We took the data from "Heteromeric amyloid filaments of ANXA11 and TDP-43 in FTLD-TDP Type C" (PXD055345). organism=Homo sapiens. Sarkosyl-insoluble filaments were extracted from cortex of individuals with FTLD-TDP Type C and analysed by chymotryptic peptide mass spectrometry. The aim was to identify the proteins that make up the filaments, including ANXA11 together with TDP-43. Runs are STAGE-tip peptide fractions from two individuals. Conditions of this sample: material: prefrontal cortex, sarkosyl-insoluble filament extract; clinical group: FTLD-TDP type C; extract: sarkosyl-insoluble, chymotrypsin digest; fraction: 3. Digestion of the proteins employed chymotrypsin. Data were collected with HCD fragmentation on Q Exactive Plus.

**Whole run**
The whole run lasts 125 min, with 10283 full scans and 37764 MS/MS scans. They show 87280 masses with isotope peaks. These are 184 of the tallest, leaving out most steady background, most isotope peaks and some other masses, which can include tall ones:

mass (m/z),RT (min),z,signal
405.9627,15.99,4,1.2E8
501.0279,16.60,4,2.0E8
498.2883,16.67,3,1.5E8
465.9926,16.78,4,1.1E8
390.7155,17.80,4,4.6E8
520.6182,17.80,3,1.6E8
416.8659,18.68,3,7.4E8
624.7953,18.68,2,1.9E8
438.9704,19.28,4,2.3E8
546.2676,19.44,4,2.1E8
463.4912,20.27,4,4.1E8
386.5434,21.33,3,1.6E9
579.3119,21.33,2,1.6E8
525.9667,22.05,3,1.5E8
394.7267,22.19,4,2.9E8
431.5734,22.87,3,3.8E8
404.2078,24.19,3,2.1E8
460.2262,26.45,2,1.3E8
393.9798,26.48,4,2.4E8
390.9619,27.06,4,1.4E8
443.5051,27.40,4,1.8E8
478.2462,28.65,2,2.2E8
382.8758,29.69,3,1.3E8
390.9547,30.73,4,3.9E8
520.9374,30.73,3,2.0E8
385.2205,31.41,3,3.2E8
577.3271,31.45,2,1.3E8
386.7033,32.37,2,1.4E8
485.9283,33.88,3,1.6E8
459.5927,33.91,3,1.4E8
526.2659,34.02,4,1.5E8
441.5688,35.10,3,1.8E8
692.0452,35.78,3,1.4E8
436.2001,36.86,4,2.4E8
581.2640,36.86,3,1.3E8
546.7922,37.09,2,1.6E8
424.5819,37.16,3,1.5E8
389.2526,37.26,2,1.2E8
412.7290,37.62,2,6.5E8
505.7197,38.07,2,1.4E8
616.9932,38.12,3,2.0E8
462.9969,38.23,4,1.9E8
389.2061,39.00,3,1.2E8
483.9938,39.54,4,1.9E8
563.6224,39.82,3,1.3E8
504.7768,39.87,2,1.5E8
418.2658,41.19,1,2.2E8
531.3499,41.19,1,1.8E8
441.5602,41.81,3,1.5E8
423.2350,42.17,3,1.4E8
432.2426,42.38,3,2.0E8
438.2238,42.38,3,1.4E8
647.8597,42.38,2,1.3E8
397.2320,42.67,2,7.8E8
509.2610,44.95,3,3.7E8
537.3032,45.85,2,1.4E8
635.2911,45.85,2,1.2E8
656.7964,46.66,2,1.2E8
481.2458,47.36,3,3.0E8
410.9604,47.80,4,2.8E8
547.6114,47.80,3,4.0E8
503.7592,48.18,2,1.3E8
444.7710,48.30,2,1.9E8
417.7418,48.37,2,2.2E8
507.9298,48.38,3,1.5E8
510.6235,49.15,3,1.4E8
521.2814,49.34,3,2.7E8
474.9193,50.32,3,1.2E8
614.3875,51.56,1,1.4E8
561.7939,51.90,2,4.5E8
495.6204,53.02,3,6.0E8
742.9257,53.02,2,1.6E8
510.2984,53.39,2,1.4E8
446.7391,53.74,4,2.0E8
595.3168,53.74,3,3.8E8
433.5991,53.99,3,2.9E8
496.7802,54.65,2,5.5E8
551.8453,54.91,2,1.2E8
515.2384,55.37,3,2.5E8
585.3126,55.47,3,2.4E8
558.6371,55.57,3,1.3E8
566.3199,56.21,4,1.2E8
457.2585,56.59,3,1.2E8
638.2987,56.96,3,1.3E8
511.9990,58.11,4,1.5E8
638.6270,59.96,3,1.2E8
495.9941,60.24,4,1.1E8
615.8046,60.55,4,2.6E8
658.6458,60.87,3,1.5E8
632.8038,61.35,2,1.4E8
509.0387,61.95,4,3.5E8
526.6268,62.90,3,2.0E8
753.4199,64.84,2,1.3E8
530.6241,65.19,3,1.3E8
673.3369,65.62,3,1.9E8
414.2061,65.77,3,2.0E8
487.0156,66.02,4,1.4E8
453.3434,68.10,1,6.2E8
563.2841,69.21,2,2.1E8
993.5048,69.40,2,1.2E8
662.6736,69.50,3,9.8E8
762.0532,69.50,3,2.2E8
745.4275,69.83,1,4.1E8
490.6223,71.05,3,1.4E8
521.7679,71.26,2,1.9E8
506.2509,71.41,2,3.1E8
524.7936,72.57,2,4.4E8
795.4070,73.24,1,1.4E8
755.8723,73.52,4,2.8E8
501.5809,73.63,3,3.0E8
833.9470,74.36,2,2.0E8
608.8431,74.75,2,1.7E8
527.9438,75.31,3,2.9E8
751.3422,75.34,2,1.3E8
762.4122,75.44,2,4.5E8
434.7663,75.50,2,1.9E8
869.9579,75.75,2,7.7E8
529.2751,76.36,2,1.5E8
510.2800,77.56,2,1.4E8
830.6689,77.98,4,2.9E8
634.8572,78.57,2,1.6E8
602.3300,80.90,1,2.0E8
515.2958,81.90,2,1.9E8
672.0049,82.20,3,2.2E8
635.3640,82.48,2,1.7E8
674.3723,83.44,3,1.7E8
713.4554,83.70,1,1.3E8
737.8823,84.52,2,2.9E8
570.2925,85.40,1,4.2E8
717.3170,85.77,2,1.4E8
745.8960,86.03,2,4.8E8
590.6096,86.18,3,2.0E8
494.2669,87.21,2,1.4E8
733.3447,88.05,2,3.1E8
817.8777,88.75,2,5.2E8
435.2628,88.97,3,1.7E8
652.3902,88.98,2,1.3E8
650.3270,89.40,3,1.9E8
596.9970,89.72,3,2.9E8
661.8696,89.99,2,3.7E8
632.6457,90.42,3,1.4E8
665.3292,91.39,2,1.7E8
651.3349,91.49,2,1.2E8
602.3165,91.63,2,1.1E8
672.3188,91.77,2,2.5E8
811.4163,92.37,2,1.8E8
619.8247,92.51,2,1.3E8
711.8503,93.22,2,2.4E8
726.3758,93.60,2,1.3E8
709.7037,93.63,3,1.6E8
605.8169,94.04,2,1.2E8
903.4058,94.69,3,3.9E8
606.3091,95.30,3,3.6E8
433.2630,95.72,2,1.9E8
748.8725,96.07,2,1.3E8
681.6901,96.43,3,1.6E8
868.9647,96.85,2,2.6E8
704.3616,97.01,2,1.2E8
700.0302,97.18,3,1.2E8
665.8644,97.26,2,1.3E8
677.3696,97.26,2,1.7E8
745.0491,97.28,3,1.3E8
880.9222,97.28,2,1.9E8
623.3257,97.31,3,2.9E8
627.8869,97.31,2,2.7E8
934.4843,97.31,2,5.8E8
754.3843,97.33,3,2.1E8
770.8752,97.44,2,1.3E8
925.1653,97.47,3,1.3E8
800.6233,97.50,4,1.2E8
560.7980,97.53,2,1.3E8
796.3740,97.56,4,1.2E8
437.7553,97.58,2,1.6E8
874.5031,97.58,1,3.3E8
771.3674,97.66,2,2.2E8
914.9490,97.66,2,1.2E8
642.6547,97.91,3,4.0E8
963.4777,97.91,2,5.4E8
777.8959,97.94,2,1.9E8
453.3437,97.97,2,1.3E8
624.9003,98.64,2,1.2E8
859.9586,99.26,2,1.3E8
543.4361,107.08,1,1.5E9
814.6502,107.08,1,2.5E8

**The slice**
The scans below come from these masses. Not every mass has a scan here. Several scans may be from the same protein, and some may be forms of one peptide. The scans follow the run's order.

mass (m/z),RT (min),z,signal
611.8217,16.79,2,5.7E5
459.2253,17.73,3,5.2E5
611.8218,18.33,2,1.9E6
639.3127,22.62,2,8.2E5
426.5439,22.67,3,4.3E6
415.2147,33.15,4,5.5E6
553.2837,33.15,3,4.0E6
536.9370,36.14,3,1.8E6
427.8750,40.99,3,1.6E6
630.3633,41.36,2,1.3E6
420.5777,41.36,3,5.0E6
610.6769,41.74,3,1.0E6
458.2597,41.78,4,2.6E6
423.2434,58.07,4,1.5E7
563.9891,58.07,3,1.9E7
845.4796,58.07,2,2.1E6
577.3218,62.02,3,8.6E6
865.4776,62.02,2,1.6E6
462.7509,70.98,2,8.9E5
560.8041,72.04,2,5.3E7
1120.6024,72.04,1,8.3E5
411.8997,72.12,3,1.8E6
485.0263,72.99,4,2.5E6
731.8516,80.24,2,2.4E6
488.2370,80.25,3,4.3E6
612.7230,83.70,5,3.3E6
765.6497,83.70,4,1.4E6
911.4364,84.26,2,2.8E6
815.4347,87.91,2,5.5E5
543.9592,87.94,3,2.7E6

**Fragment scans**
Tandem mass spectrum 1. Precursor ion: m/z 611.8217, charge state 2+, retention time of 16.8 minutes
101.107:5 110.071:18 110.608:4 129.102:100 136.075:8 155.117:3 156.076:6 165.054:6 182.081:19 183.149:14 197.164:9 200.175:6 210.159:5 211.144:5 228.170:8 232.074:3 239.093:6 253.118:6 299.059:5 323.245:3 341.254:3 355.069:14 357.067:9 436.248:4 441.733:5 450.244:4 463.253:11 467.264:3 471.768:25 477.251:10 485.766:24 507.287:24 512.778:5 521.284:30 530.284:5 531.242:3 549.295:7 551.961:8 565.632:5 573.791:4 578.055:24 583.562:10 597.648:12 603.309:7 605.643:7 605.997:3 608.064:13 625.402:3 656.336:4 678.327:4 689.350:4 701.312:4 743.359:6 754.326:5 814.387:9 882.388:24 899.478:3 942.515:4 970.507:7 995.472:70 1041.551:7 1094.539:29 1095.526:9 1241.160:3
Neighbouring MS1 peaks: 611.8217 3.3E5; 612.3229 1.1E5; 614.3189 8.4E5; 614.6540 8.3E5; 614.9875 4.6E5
Rank 1: KVLQRNC[Carbamidomethyl]AAY
Match confidence: uncertain, 50%
Alternatives: KVIQRNC[Carbamidomethyl]AAY (uncertain, 50%)
The sequence fits with Ile and with Leu.
From: Myosin-9 (MYH9, P35579) (or a close relative)
Fragment assignments (top candidate):
mz,ion
995.472,y8
521.284,b9++
1094.539,y9
882.388,y7
485.766,b8++
182.081,y1
477.251,b8-NH3++
228.170,b2
136.075,Imm-Y
1041.551,b9
603.309,prec-NH3++
253.118,y2
200.175,a2
754.326,y6
101.107,a1
211.144,b2-NH3
210.159,b2-H2O
441.733,b7-NH3++
450.244,b7++
341.254,b3
899.478,b7
323.245,b3-H2O
232.074,internal C[Carbamidomethyl]A

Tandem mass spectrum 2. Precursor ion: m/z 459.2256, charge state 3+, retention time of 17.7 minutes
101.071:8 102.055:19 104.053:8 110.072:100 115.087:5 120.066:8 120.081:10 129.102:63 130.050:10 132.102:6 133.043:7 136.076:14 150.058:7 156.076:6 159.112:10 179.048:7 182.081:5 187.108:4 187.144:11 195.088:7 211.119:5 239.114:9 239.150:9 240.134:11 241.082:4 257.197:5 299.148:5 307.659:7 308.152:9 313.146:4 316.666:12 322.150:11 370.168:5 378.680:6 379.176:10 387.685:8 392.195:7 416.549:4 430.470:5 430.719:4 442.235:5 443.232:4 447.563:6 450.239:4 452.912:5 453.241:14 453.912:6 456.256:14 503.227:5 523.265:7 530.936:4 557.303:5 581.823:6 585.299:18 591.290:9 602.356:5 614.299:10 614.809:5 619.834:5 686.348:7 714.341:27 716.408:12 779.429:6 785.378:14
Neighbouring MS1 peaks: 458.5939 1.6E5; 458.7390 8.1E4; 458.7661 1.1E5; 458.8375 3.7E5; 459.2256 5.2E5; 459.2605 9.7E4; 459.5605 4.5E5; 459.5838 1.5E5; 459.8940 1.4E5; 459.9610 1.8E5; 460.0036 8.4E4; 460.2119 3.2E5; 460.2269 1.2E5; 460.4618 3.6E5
Rank 1: ARVEEEAAQKNM
Match confidence: secure, 99%
From: Myosin-9 (MYH9, P35579)
Fragment assignments:
mz,ion
714.341,b6
102.055,Imm-E
585.299,b5
785.378,b7
456.256,b4
591.290,y5
104.053,Imm-M
101.071,Imm-Q
686.348,a6
150.058,y1
392.195,y3
503.227,y4-NH3
211.119,b2-NH3
557.303,a5

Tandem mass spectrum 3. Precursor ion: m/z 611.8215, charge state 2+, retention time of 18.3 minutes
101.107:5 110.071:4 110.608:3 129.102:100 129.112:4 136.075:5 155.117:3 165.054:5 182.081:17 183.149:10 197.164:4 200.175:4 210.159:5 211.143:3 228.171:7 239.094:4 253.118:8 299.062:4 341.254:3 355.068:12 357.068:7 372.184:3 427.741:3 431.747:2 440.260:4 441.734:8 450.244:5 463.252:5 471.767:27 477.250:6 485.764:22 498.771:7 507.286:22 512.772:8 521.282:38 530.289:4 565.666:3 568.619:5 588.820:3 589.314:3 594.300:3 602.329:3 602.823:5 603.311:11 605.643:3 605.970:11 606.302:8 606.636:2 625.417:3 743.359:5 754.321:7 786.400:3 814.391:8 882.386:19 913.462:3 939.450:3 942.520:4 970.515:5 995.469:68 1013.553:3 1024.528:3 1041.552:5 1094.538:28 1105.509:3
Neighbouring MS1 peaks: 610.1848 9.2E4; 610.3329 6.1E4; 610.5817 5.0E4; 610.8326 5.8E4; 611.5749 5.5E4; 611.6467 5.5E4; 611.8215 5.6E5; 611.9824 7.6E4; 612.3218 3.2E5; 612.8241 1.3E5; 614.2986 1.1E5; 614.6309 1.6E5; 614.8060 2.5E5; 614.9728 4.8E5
Rank 1: KVLQRNC[Carbamidomethyl]AAY
Match confidence: uncertain, 50%
Alternatives: KVIQRNC[Carbamidomethyl]AAY (uncertain, 50%)
The sequence fits with Ile and with Leu.
From: Myosin-9 (MYH9, P35579) (or a close relative)
Fragment assignments (top candidate):
mz,ion
995.469,y8
521.282,b9++
1094.538,y9
485.764,b8++
882.386,y7
182.081,y1
603.311,prec-NH3++
253.118,y2
512.772,b9-NH3++
441.734,b7-NH3++
754.321,y6
228.171,b2
477.250,b8-NH3++
136.075,Imm-Y
210.159,b2-H2O
602.823,prec-H2O++
1041.552,b9
450.244,b7++
101.107,a1
970.515,b8
200.175,a2
129.112,Imm-R
625.417,b5
1024.528,b9-NH3
341.254,b3
211.143,b2-NH3

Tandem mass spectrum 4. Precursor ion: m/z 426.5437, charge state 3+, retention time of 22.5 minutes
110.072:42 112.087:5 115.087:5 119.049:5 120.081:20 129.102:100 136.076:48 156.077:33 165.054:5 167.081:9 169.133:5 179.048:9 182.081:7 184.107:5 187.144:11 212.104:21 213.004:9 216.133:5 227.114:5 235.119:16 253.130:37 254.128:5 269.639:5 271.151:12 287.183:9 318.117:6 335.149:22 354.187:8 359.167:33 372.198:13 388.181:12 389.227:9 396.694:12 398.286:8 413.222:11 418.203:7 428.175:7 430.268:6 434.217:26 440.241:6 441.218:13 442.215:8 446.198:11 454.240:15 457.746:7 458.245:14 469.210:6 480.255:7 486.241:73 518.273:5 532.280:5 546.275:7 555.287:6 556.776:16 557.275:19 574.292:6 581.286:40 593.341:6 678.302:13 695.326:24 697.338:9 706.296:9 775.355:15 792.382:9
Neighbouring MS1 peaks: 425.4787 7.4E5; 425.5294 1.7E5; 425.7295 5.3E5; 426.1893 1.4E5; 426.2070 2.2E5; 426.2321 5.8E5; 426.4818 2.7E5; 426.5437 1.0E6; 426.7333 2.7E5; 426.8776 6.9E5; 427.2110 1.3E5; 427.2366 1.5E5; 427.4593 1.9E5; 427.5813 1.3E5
Rank 1: RNTNPNFVRC[Carbamidomethyl]
Match confidence: secure, 99%
From: Myosin-9 (MYH9, P35579) (or a close relative)
Fragment assignments:
mz,ion
486.241,b4
581.286,y4
434.217,y3
695.326,y5
335.149,y2
120.081,Imm-F
775.355,y6-NH3
458.245,a4
678.302,y5-NH3
372.198,b3
388.181,y6-NH3++
396.694,y6++
271.151,b2
697.338,b6
792.382,y6
179.048,y1
354.187,b3-H2O
469.210,b4-NH3
112.087,Imm-R-NH3
254.128,b2-NH3

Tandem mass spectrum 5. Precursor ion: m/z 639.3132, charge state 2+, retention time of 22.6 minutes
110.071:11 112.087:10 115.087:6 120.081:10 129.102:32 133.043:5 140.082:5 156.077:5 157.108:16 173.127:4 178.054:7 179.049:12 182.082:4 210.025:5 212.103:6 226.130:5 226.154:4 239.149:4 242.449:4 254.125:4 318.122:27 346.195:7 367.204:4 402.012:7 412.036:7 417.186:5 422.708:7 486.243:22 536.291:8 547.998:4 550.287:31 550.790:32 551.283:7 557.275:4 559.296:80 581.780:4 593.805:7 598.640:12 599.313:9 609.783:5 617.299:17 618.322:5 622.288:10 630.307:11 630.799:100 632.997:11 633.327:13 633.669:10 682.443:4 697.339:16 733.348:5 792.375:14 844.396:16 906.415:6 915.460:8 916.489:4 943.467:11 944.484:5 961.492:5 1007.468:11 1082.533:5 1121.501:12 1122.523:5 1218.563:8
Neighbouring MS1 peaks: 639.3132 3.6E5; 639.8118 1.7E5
Same neutral mass as scan 4, at another charge and at about the same time. Shared peaks include scan 4's b4, b6, y1 and y6.
Rank 1: RNTNPNFVRC[Carbamidomethyl]
Match confidence: secure, 99%
From: Myosin-9 (MYH9, P35579) (or a close relative)
Fragment assignments:
mz,ion
630.799,prec-NH3++
550.790,b9++ iso1
550.287,b9++
318.122,y2-NH3
486.243,b4
844.396,b7
697.339,b6
792.375,y6
179.049,y1
1121.501,y9
630.307,prec-H2O++
1007.468,y8
943.467,b8
120.081,Imm-F
112.087,Imm-R-NH3
422.708,b7++
906.415,y7
212.103,internal NP
1082.533,b9-NH3
133.043,Imm-C(cam)
417.186,y3-NH3
254.125,b2-NH3

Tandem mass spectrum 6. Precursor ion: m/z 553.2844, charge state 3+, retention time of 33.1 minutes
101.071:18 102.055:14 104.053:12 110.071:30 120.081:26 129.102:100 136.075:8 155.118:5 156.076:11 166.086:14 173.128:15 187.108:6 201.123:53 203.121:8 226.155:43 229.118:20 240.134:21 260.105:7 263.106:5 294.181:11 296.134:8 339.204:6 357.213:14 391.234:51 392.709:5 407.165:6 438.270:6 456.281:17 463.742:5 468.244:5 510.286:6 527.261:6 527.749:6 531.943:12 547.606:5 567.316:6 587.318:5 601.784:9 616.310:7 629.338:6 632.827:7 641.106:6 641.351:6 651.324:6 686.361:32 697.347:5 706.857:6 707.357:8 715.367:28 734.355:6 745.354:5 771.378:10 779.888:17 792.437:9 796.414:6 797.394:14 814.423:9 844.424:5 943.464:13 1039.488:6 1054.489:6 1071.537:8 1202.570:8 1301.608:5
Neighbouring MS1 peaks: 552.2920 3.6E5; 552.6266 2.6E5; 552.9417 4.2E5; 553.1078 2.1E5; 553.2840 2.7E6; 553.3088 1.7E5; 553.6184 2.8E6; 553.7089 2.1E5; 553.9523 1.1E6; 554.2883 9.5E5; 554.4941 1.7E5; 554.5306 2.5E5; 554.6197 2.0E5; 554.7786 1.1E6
Rank 1: VEKVMQEQGTHPKF
Match confidence: secure, 99%
From: Myosin-9 (MYH9, P35579)
Fragment assignments:
mz,ion
201.123,a2
391.234,y3
226.155,internal PK
686.361,y6
110.071,Imm-H
120.081,Imm-F
229.118,b2
101.071,Imm-Q
779.888,y13++
456.281,b4
797.394,y7-NH3
102.055,Imm-E
166.086,y1
357.213,b3
943.464,y8
104.053,Imm-M
294.181,y2
771.378,y13-NH3++
814.423,y7
601.784,y10++
707.357,y12-NH3++ iso1
1202.570,y10
296.134,internal GTH
260.105,internal MQ
651.324,y11++
706.857,y12-NH3++
438.270,b4-H2O
527.261,y9-H2O++
510.286,y4-H2O
527.749,y9-NH3++
339.204,b3-H2O
629.338,y5
796.414,y7-H2O
1054.489,y9-NH3
844.424,b7
547.606,prec-NH3+++
587.318,b5

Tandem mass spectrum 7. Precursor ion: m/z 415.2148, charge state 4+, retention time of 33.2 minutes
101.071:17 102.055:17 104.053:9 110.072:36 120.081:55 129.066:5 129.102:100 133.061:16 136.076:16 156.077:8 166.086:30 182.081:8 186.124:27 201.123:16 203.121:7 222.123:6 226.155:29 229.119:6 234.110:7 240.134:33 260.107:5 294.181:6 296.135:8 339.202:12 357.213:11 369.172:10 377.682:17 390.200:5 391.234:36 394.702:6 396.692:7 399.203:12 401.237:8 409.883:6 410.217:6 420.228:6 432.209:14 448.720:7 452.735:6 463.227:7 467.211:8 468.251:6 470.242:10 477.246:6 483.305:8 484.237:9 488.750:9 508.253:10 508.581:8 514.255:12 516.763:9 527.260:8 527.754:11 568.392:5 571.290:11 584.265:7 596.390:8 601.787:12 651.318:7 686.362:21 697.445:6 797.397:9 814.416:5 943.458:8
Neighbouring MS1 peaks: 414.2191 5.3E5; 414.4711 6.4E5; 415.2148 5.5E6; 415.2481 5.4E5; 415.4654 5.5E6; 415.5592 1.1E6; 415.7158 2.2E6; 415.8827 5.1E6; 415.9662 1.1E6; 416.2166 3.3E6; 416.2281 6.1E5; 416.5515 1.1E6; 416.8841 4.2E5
The same neutral mass as scan 6, at another charge and at about the same time. Shared peaks include that scan's y1, y2, y3, y6, y7, y8, y10++ and y11++.
Rank 1: VEKVMQEQGTHPKF
Match confidence: secure, 99%
From: Myosin-9 (MYH9, P35579)
Fragment assignments:
mz,ion
120.081,Imm-F
110.072,Imm-H
391.234,y3
166.086,y1
686.362,y6
102.055,Imm-E
101.071,Imm-Q
201.123,a2
339.202,b3-H2O
399.203,y7-NH3++
601.787,y10++
357.213,b3
527.754,y9-NH3++
104.053,Imm-M
797.397,y7-NH3
943.458,y8
527.260,y9-H2O++
296.135,internal GTH
651.318,y11++
463.227,y8-H2O++
294.181,y2
229.119,b2
477.246,y12+++
814.416,y7

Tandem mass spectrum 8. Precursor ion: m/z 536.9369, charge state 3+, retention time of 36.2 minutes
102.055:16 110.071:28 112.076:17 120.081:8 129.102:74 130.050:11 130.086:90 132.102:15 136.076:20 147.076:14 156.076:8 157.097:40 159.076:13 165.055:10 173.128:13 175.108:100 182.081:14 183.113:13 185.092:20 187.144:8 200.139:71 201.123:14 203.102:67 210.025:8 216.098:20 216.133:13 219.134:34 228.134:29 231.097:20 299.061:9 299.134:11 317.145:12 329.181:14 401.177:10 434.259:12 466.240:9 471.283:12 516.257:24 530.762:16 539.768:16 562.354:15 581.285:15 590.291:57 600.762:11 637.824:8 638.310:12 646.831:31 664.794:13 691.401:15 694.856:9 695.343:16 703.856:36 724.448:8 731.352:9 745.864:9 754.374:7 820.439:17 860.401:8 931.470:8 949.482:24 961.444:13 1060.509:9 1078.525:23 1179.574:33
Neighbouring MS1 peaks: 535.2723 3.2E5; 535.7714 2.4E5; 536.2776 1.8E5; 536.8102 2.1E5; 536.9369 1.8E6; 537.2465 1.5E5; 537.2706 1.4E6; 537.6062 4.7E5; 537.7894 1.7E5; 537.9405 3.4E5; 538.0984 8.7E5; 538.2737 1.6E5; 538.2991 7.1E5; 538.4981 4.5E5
Rank 1: TTNLTEEEEKSKSL
Match confidence: secure, 99%
From: Myosin-9 (MYH9, P35579)
Fragment assignments:
mz,ion
175.108,a2
200.139,internal NL-CO
203.102,b2
590.291,y10++
703.856,y12++
219.134,y2
1179.574,y10
646.831,y11++
228.134,internal NL
949.482,y8
1078.525,y9
185.092,b2-H2O
216.098,internal TN
231.097,internal TE
820.439,y7
695.343,y12-NH3++
539.768,y9++
102.055,Imm-E
530.762,y9-H2O++
132.102,y1
581.285,y10-H2O++
562.354,y5
691.401,y6
201.123,y2-H2O
329.181,internal TNL
216.133,internal KS
434.259,y4
317.145,b3
299.134,b3-H2O
1060.509,y9-H2O
745.864,y13-NH3++
466.240,y8-H2O++
637.824,y11-H2O++
931.470,y8-H2O
754.374,y13++

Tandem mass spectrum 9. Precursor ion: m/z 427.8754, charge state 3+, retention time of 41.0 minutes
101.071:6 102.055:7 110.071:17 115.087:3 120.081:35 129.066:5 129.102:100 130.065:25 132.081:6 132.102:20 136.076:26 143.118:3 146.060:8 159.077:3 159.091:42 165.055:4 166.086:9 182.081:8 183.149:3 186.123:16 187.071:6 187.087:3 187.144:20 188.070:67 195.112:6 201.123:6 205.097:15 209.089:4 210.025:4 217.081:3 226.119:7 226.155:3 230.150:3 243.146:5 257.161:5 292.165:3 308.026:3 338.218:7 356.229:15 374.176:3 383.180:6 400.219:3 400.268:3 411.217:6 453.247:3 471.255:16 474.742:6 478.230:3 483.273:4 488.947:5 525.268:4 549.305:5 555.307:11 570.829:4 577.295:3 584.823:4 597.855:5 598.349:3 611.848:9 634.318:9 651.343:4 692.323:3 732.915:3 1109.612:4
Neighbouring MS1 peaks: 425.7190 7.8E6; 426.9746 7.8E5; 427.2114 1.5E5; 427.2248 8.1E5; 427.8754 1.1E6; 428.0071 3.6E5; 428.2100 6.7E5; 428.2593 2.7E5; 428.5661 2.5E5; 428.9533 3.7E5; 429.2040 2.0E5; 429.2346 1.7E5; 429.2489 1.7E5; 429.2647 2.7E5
Rank 1: AGKVDYKADEW
Match confidence: secure, 99%
From: Myosin-9 (MYH9, P35579) (or a close relative)
Fragment assignments:
mz,ion
159.091,Imm-W
120.081,b3-H2O++
136.076,Imm-Y
471.255,b5
205.097,y1
356.229,b4
634.318,b6
338.218,b4-H2O
102.055,Imm-E
101.071,a2
474.742,b9++
129.066,b2
257.161,b3
478.230,internal DYKA
400.219,internal GKVD
453.247,b5-H2O
187.087,y1-H2O

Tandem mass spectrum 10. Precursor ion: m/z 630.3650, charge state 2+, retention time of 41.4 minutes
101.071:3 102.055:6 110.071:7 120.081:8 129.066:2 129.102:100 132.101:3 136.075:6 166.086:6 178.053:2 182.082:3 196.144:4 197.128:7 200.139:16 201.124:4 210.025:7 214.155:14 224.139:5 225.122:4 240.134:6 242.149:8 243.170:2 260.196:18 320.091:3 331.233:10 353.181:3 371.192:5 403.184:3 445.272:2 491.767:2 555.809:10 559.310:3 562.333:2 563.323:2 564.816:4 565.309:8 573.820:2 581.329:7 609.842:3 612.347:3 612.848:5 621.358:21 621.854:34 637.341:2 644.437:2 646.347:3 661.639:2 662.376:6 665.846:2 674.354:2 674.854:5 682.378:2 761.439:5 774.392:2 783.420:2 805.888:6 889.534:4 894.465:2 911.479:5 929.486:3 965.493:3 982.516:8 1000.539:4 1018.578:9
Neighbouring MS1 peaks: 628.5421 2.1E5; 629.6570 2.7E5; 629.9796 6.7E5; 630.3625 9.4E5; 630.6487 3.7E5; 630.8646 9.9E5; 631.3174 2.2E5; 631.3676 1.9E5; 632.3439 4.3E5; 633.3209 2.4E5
Rank 1: QLEKVTTEAKL
Match confidence: secure, 99%
From: Myosin-9 (MYH9, P35579)
Fragment assignments:
mz,ion
621.854,prec-NH3++
621.358,prec-H2O++
260.196,y2
200.139,internal AK
214.155,a2
555.809,b10-H2O++
331.233,y3
1018.578,y9
242.149,b2
982.516,b9-H2O
581.329,b5-NH3
662.376,y6
102.055,Imm-E
761.439,y7
224.139,b2-H2O
911.479,b8-H2O
371.192,b3
564.816,b10++
1000.539,b9
889.534,y8
201.124,internal VT
225.122,b2-NH3
132.101,y1
403.184,internal TTEA
101.071,a1
353.181,b3-H2O
929.486,b8
491.767,b9-H2O++
682.378,b6-NH3
445.272,y8++
243.170,y2-NH3
783.420,b7-NH3

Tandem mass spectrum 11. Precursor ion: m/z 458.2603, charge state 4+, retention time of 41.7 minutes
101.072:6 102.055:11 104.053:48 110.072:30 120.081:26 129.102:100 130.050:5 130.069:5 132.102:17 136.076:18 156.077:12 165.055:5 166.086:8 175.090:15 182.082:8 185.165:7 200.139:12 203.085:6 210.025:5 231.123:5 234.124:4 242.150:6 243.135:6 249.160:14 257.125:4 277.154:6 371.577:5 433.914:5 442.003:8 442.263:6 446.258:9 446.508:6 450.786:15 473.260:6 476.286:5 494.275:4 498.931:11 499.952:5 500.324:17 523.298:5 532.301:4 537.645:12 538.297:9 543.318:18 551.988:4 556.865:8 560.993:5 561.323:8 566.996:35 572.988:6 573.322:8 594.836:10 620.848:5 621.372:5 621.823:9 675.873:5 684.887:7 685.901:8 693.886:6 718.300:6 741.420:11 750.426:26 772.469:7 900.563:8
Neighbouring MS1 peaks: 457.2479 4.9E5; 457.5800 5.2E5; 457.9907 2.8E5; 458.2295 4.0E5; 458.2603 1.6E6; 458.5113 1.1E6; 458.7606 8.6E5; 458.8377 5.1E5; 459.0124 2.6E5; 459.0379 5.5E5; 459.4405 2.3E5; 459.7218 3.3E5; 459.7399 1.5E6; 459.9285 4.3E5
Rank 1: MAKEEELVKVREKQL
Match confidence: secure, 99%
From: Myosin-9 (MYH9, P35579)
Fragment assignments:
mz,ion
104.053,Imm-M
566.996,y14+++
750.426,y12++
543.318,y13+++
500.324,y8++
132.102,y1
450.786,y7++
175.090,a2
102.055,Imm-E
741.420,y12-H2O++
556.865,y9++
685.901,y11++
900.563,y7
772.469,y6
243.135,y2-NH3
203.085,b2
242.150,y2-H2O
101.072,Imm-Q
371.577,y9+++

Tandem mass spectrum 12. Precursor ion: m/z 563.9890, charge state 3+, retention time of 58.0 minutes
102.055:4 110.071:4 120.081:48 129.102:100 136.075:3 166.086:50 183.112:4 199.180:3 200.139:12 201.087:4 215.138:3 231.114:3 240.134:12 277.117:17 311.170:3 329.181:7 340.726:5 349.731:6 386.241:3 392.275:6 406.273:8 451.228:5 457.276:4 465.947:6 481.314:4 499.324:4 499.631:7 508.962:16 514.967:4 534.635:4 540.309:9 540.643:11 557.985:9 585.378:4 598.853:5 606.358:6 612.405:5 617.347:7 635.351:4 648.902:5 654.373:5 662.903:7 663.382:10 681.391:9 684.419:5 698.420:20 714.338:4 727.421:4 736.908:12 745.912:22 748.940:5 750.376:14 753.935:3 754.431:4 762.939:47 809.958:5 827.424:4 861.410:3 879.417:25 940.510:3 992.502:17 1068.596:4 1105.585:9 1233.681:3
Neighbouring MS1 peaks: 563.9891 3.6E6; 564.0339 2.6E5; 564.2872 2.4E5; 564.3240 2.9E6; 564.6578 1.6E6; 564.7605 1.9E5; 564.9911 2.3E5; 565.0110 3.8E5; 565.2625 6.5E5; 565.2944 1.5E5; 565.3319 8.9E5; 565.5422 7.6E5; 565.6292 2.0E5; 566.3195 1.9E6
Rank 1: AKEKKLLEDRIAEF
Match confidence: secure, 99%
From: Myosin-9 (MYH9, P35579)
Fragment assignments:
mz,ion
166.086,y1
120.081,Imm-F
762.939,b13++
879.417,y7
745.912,y12++
698.420,b12++
992.502,y8
277.117,y2-H2O
750.376,y6
200.139,b2
736.908,y12-H2O++
540.643,y13+++ iso1
540.309,y13+++
1105.585,y9
681.391,y11++
557.985,prec-H2O+++
406.273,b7++
617.347,y10++
662.903,b11++
329.181,b3
349.731,b6++
606.358,b10++
809.958,y13++
340.726,b6-H2O++
183.112,b2-NH3
635.351,y5
499.324,internal EKKL
754.431,b13-NH3++
457.276,b4
201.087,internal AE
102.055,Imm-E
386.241,internal KEK
1233.681,y10
753.935,b13-H2O++
861.410,y7-H2O
311.170,b3-H2O

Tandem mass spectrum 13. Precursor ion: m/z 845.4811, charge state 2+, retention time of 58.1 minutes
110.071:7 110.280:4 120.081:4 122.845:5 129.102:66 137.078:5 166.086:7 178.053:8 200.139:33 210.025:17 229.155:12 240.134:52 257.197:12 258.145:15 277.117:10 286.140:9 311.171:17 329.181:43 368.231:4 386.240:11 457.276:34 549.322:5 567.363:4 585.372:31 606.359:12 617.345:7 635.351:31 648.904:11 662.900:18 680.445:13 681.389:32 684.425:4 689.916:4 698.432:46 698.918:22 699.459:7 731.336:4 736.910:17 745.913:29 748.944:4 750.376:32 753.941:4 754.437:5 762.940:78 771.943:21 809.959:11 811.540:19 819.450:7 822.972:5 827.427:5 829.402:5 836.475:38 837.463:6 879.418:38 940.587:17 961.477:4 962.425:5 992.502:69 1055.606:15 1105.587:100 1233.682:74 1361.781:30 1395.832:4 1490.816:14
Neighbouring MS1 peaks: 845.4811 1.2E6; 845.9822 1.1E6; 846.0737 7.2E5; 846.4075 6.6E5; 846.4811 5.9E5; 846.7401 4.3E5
The same neutral mass as scan 12, at another charge and at about the same time. The peaks in common include that scan's y7, y8, y9, y10, y10++, y11++, y12++ and y13++.
Rank 1: AKEKKLLEDRIAEF
Match confidence: secure, 99%
From: Myosin-9 (MYH9, P35579)
Fragment assignments:
mz,ion
1105.587,y9
762.940,b13++
1233.682,y10
992.502,y8
240.134,internal KE-H2O
329.181,b3
879.418,y7
836.475,prec-H2O++
457.276,b4
200.139,b2
750.376,y6
681.389,y11++
635.351,y5
585.372,b5
1361.781,y11
745.913,y12++
811.540,b7
662.900,b11++
311.171,b3-H2O
940.587,b8
736.910,y12-H2O++
1055.606,b9
258.145,internal KE
1490.816,y12
680.445,b6-H2O
257.197,internal KK
606.359,b10++
386.240,internal KEK
809.959,y13++
277.117,y2-H2O
166.086,y1
617.345,y10++
754.437,b13-H2O++ iso1
120.081,Imm-F
567.363,b5-H2O
753.941,b13-H2O++
1395.832,b12
368.231,internal KEK-H2O

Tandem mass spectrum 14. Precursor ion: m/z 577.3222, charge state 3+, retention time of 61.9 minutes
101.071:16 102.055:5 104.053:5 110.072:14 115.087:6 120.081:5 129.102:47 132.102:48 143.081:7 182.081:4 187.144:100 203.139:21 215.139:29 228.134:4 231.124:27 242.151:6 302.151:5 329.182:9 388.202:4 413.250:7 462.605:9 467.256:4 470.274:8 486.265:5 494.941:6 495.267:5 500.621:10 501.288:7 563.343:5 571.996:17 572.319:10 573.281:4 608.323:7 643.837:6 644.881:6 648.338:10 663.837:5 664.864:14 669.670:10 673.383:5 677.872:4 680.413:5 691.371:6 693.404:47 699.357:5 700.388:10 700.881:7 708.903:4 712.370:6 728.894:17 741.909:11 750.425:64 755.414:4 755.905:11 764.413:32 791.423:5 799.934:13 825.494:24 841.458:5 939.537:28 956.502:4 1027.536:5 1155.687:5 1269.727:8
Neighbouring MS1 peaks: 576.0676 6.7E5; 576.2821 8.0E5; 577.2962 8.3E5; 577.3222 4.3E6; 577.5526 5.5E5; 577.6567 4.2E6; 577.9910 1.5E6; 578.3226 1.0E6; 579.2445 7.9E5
Rank 1: KMQLAKKEEELQAAL
Match confidence: secure, 99%
From: Myosin-9 (MYH9, P35579) (or a close relative)
Fragment assignments:
mz,ion
132.102,y1
764.413,b13++
939.537,b8-H2O
203.139,y2
728.894,b12++
101.071,Imm-Q
664.864,b11++
799.934,b14++
755.905,b13-NH3++
572.319,b5
470.274,b8-H2O++
501.288,b4
608.323,b10++
104.053,Imm-M
102.055,Imm-E
791.423,b14-NH3++
388.202,b3
755.414,b13-H2O++

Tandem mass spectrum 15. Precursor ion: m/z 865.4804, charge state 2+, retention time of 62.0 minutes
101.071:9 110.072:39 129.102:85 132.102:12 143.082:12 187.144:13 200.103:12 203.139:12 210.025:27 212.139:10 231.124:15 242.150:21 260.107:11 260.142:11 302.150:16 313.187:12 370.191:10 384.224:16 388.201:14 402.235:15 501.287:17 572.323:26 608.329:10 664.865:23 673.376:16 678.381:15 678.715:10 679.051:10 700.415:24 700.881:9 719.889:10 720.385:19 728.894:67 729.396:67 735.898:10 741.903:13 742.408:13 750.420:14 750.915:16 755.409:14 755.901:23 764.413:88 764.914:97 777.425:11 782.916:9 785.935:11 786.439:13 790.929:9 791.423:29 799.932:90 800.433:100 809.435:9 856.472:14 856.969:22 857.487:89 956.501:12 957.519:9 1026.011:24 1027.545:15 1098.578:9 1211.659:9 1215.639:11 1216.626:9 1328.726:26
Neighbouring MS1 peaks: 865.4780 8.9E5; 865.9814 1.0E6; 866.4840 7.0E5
The same neutral mass as scan 14, in a different charge state and at about the same time. Shared peaks include scan 14's b5, b10++, b11++, b12++, b13++, b14++, y1 and y2.
Rank 1: KMQLAKKEEELQAAL
Match confidence: secure, 99%
From: Myosin-9 (MYH9, P35579) (or a close relative)
Fragment assignments:
mz,ion
800.433,b14++ iso1
764.914,b13++ iso1
799.932,b14++
764.413,b13++
729.396,b12++ iso1
728.894,b12++
791.423,b14-NH3++
1328.726,b11
572.323,b5
700.415,b6
664.865,b11++
755.901,b13-NH3++
856.969,prec-NH3++
242.150,internal QL
720.385,b12-NH3++
501.287,b4
384.224,y4-H2O
402.235,y4
755.409,b13-H2O++
388.201,b3
856.472,prec-H2O++
143.082,internal AA
203.139,y2
200.103,internal QA
313.187,internal QLA
132.102,y1
1215.639,b10
260.142,b2
260.107,internal MQ
719.889,b12-H2O++
608.329,b10++
370.191,b3-H2O
1211.659,y11-H2O
101.071,Imm-Q
790.929,b14-H2O++

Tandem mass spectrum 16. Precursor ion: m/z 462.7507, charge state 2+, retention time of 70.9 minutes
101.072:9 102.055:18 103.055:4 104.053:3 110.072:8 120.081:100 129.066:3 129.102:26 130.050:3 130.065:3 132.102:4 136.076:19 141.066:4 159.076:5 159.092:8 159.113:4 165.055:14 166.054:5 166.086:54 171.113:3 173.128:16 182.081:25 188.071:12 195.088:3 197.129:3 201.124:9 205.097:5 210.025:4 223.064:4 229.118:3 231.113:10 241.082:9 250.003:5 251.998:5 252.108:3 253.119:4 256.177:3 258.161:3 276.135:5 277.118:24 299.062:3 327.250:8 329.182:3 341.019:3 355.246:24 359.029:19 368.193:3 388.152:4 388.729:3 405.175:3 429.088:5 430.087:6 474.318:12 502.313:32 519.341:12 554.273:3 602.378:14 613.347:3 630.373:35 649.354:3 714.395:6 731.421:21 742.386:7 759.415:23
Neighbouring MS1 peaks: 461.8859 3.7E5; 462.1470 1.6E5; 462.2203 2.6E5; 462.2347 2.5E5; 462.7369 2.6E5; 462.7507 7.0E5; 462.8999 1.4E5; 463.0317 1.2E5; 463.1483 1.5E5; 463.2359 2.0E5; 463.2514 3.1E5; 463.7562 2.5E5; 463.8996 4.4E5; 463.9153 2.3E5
Rank 1: RVVFQEF
Match confidence: secure, 99%
From: Myosin-9 (MYH9, P35579)
Fragment assignments:
mz,ion
120.081,Imm-F
166.086,y1
630.373,b5
502.313,b4
277.118,y2-H2O
355.246,b3
759.415,b6
731.421,a6
102.055,Imm-E
602.378,a5
474.318,a4
101.072,Imm-Q
327.250,a3
742.386,b6-NH3
276.135,internal FQ
256.177,b2
405.175,y3-H2O
613.347,b5-NH3

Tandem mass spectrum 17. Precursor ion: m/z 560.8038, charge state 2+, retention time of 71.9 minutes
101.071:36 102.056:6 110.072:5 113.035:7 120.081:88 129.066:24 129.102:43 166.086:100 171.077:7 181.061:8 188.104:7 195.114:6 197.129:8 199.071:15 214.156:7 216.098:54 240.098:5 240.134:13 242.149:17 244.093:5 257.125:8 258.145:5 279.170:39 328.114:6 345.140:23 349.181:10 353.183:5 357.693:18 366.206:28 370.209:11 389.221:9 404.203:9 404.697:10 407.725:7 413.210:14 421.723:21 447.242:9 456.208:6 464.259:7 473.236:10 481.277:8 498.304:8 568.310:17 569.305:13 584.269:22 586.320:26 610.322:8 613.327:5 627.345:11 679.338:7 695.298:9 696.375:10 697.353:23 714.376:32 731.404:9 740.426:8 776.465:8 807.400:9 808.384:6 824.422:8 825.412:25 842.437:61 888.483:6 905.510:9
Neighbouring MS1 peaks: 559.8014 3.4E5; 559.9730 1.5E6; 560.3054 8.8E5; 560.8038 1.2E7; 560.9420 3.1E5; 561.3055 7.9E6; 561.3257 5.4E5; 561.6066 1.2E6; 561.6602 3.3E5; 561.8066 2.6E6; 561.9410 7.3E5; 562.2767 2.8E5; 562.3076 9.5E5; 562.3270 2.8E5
Rank 1: TNEKLQQLF
Match confidence: secure, 99%
From: Myosin-9 (MYH9, P35579) (or a close relative)
Fragment assignments:
mz,ion
166.086,y1
120.081,Imm-F
842.437,b7
216.098,b2
279.170,y2
101.071,Imm-Q
714.376,b6
586.320,b5
825.412,b7-NH3
345.140,b3
697.353,b6-NH3
421.723,b7++
357.693,b6++
568.310,b5-H2O
242.149,internal LQ
199.071,b2-NH3
413.210,b7-NH3++
240.134,internal EK-H2O
370.209,internal LQQ
349.181,b6-NH3++
473.236,b4
905.510,y7
389.221,y3-H2O
257.125,internal QQ
776.465,y6
498.304,internal KLQQ
824.422,b7-H2O
188.104,a2
214.156,internal LQ-CO
328.114,b3-NH3
456.208,b4-NH3
888.483,y7-NH3
102.056,Imm-E
244.093,internal NE
258.145,internal EK

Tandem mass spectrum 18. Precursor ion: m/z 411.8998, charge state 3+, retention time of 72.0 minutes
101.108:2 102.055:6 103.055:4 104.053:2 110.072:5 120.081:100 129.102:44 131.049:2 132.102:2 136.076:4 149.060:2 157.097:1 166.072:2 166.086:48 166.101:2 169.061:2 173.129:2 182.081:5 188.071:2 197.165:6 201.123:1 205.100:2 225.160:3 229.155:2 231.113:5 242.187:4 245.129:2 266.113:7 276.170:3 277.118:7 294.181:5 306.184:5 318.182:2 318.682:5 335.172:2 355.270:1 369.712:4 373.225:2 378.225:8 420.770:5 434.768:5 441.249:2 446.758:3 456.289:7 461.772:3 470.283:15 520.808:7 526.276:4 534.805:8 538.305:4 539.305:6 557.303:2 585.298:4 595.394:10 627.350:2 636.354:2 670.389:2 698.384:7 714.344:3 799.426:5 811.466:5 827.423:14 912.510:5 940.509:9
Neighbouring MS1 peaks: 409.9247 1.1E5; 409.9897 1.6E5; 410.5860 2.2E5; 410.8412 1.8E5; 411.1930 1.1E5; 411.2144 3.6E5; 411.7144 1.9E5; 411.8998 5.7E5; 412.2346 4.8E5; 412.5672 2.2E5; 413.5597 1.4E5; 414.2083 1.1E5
Against scan 12, this peptide measures about 456.27 Da lighter. Recurring here: scan 12's y1. Moved by the same mass, divided by the ion's charge: scan 12's b10++ to 378.225 (b6++ here), b11++ to 434.768 (b7++ here), b12++ to 470.283 (b8++ here), b13++ to 534.805 (b9++ here).
Rank 1: KLLEDRIAEF
Match confidence: probable, 90%
Alternatives: KLLEDRLAEF (outside chance, 5%)
The sequence fits with Ile and with Leu.
From: Myosin-9 (MYH9, P35579) (or a close relative)
Fragment assignments (top candidate):
mz,ion
120.081,Imm-F
166.086,y1
470.283,b8++
534.805,b9++
378.225,b6++
277.118,y2-H2O
102.055,Imm-E
434.768,b7++
369.712,b6-NH3++
242.187,b2
461.772,b8-NH3++
225.160,b2-NH3
101.108,a1
318.182,y5++
355.270,b3

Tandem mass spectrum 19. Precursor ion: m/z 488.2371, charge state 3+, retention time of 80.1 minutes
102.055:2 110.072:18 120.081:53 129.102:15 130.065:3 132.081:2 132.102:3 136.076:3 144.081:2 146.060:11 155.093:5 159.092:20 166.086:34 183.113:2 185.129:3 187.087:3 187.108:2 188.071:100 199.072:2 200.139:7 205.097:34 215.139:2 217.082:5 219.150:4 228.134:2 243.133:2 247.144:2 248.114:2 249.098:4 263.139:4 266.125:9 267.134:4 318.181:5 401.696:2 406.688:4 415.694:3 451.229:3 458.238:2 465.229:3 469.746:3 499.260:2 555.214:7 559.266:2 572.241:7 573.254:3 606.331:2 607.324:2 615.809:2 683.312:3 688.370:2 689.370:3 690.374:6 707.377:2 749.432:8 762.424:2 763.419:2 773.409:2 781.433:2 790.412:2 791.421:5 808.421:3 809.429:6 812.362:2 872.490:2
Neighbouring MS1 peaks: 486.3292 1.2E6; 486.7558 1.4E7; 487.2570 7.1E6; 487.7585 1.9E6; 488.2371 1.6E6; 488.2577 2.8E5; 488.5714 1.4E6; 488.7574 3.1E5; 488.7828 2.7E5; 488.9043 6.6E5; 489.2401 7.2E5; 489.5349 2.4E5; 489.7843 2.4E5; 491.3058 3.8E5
Rank 1: HQSSDKFVSELW
Match confidence: secure, 99%
From: Myosin-9 (MYH9, P35579)
Fragment assignments:
mz,ion
120.081,Imm-F
205.097,y1
159.092,Imm-W
110.072,Imm-H
266.125,b2
555.214,b5
318.181,y2
406.688,b7-H2O++
249.098,b2-NH3
683.312,b6
465.229,b8++
187.087,y1-H2O
415.694,b7++
812.362,b7-H2O
102.055,Imm-E
248.114,b2-H2O

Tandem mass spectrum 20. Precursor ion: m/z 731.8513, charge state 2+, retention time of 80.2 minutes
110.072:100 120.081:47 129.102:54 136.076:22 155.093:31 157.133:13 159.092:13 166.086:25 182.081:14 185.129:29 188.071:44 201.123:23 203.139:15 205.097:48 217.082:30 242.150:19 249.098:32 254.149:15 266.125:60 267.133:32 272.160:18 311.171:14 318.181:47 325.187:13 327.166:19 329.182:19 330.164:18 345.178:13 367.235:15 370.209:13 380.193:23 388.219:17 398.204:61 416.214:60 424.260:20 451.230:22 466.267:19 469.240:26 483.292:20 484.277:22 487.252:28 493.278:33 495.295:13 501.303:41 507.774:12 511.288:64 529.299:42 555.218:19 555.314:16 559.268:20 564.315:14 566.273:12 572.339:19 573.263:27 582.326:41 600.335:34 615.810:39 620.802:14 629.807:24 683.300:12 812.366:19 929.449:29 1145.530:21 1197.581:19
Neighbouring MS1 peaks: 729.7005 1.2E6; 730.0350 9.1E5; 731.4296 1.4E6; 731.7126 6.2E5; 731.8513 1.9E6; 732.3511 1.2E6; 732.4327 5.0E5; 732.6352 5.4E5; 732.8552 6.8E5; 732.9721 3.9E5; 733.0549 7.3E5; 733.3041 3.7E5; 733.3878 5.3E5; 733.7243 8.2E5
The same neutral mass as scan 19, at another charge and at about the same time. The peaks in common include scan 19's b2, b5, y1 and y2.
Rank 1: HQSSDKFVSELW
Match confidence: secure, 99%
From: Myosin-9 (MYH9, P35579)
Fragment assignments:
mz,ion
110.072,Imm-H
266.125,b2
205.097,y1
318.181,y2
120.081,Imm-F
249.098,b2-NH3
929.449,b8
573.263,b10++
629.807,b11++
1145.530,b10
555.218,b5
812.366,b7-H2O
1197.581,y10
330.164,internal SEL
620.802,b11-H2O++
159.092,Imm-W

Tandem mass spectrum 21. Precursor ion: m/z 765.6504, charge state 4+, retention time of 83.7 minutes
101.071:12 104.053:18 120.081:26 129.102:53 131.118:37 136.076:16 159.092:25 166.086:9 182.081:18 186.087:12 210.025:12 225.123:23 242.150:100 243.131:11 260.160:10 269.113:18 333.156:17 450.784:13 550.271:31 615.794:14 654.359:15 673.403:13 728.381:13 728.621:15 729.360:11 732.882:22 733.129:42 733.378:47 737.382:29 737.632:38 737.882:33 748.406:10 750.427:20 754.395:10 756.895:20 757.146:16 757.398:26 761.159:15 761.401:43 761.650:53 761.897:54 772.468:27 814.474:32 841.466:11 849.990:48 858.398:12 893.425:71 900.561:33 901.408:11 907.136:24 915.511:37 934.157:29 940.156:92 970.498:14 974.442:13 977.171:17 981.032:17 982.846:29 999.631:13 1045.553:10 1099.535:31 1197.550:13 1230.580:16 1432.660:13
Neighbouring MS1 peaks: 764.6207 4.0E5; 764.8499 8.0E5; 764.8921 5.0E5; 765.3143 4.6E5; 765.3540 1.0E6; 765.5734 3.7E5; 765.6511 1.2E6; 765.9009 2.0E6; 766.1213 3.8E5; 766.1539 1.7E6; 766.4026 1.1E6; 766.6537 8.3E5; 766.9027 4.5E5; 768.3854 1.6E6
Relative to scan 11, this peptide measures about 1229.56 Da heavier. Shared peaks include that scan's y6, y7, y7++ and y12++. Shifted by that mass: scan 11's b2 to 1432.660 (b12 here).
Rank 1: LQVSRQEEEMMAKEEELVKVREKQL
Match confidence: secure, 99%
From: Myosin-9 (MYH9, P35579)
Fragment assignments:
mz,ion
242.150,b2
940.156,y23+++
761.897,prec-NH3++++ iso2
761.650,prec-NH3++++ iso1
849.990,y14++
761.401,prec-NH3++++
737.632,y24++++ iso1
915.511,y15++
737.882,y24++++ iso2
900.561,y7
814.474,y13++
550.271,b9++
1099.535,b9
934.157,b23+++
737.382,y24++++
982.846,y24+++
772.468,y6
907.136,y22+++
225.123,b2-NH3
750.427,y12++
104.053,Imm-M
981.032,y16++
1230.580,b10
761.159,prec-H2O++++
654.359,y16+++
615.794,b10++
970.498,b8
999.631,y8
450.784,y7++
673.403,y5
974.442,b16++
1432.660,b12
101.071,Imm-Q
243.131,y2-NH3
901.408,b15-NH3++
260.160,y2
1045.553,y17++

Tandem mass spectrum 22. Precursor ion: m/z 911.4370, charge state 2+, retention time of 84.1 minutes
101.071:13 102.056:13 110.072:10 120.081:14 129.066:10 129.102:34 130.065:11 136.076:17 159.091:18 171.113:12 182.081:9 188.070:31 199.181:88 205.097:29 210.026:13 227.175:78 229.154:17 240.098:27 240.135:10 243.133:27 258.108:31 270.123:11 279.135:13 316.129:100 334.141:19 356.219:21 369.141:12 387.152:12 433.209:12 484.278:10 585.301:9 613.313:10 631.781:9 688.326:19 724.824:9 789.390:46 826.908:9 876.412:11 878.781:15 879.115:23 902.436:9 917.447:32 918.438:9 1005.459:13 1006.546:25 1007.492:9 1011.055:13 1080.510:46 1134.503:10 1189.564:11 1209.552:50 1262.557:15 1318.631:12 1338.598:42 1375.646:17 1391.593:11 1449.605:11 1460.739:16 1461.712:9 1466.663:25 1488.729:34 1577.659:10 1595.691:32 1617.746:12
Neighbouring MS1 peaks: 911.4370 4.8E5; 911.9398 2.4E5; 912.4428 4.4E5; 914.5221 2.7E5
Rank 1: ILEQEEYQREGIEW
Match confidence: secure, 99%
From: Myosin-9 (MYH9, P35579) (or a close relative)
Fragment assignments:
mz,ion
316.129,y2-H2O
199.181,a2
227.175,b2
1209.552,y9
1080.510,y8
789.390,y6
1338.598,y10
1488.729,b12
1595.691,y12
917.447,y7
258.108,internal EQ
205.097,y1
240.098,internal EQ-H2O
243.133,internal LE
1466.663,y11
356.219,b3
334.141,y2
688.326,b11++
159.091,Imm-W
136.076,Imm-Y
1375.646,b11
1460.739,a12
101.071,Imm-Q
102.056,Imm-E
1318.631,b10
387.152,internal EQE
369.141,internal EQE-H2O
171.113,internal GI
1449.605,y11-NH3
1189.564,b9
613.313,b5
484.278,b4
902.436,prec-H2O++
724.824,y11-H2O++

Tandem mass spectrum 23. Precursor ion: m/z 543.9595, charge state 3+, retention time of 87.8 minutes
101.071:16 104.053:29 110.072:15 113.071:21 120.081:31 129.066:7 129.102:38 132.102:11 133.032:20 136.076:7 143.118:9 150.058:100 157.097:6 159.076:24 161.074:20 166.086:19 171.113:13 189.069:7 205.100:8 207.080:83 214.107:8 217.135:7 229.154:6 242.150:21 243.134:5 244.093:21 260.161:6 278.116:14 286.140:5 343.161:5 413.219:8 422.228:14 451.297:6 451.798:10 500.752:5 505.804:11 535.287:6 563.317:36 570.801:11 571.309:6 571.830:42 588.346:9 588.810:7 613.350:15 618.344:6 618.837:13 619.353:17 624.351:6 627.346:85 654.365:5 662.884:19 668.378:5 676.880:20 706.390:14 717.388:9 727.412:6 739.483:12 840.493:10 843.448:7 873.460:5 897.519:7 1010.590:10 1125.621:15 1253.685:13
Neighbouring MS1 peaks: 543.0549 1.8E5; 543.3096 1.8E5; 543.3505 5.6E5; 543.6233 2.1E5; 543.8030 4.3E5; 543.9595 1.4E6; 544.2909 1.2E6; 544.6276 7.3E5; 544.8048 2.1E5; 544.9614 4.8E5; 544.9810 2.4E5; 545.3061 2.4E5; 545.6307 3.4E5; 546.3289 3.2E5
Rank 1: KDVDRIIGLDQVAGM
Match confidence: secure, 99%
From: Myosin-9 (MYH9, P35579)
Fragment assignments:
mz,ion
150.058,y1
627.346,b11++
207.080,y2
563.317,b10++
104.053,Imm-M
244.093,internal DQ
676.880,b12++
101.071,Imm-Q
1125.621,b10
278.116,y3
1253.685,b11
618.837,b11-NH3++
171.113,internal IG
505.804,b9++
840.493,b7
1010.590,b9
143.118,internal IG-CO
129.066,internal AG
189.069,y2-H2O
897.519,b8
618.344,b11-H2O++
727.412,b6
286.140,internal GLD
343.161,internal DQV

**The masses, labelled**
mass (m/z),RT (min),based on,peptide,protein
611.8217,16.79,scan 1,KVLQRNC[Carbamidomethyl]AAY (I or L uncertain),MYH9 (or a close relative)
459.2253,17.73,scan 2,ARVEEEAAQKNM,MYH9
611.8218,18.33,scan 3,KVLQRNC[Carbamidomethyl]AAY (I or L uncertain),MYH9 (or a close relative)
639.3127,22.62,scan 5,RNTNPNFVRC[Carbamidomethyl],MYH9 (or a close relative)
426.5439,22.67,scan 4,RNTNPNFVRC[Carbamidomethyl],MYH9 (or a close relative)
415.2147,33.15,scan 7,VEKVMQEQGTHPKF,MYH9
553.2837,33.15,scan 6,VEKVMQEQGTHPKF,MYH9
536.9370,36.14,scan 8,TTNLTEEEEKSKSL,MYH9
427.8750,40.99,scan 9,AGKVDYKADEW,MYH9 (or a close relative)
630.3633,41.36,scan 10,QLEKVTTEAKL,MYH9
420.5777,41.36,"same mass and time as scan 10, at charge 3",QLEKVTTEAKL,MYH9
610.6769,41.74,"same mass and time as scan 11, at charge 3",MAKEEELVKVREKQL,MYH9
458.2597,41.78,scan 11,MAKEEELVKVREKQL,MYH9
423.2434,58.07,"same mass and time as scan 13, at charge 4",AKEKKLLEDRIAEF,MYH9
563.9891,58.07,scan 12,AKEKKLLEDRIAEF,MYH9
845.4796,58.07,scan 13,AKEKKLLEDRIAEF,MYH9
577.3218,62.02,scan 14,KMQLAKKEEELQAAL,MYH9 (or a close relative)
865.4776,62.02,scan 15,KMQLAKKEEELQAAL,MYH9 (or a close relative)
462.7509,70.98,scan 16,RVVFQEF,MYH9
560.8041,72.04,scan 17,TNEKLQQLF,MYH9 (or a close relative)
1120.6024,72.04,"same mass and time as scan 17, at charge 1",TNEKLQQLF,MYH9 (or a close relative)
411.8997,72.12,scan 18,KLLEDRIAEF,MYH9 (or a close relative)
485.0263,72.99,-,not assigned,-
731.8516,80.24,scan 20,HQSSDKFVSELW,MYH9
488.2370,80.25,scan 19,HQSSDKFVSELW,MYH9
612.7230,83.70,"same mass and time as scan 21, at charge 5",LQVSRQEEEMMAKEEELVKVREKQL,MYH9
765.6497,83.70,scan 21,LQVSRQEEEMMAKEEELVKVREKQL,MYH9
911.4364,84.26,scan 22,ILEQEEYQREGIEW,MYH9 (or a close relative)
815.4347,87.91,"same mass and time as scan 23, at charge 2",KDVDRIIGLDQVAGM,MYH9
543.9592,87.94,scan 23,KDVDRIIGLDQVAGM,MYH9

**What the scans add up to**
- Scans 1, 2, 3, 4, 5, 6, 7, 8, 9, 10, 11, 12, 13, 14, 15, 16, 17, 18, 19, 20, 21, 22 and 23: 17 peptides of Myosin-9 (MYH9, P35579). These scans cover residues 472-480, 486-499, 543-556, 574-584, 601-627, 662-671, 711-717, 810-819, 838-862, 963-973, 991-1018 and 1075-1101 of its 1960 residues. 7 of the peptides could also come from a close relative.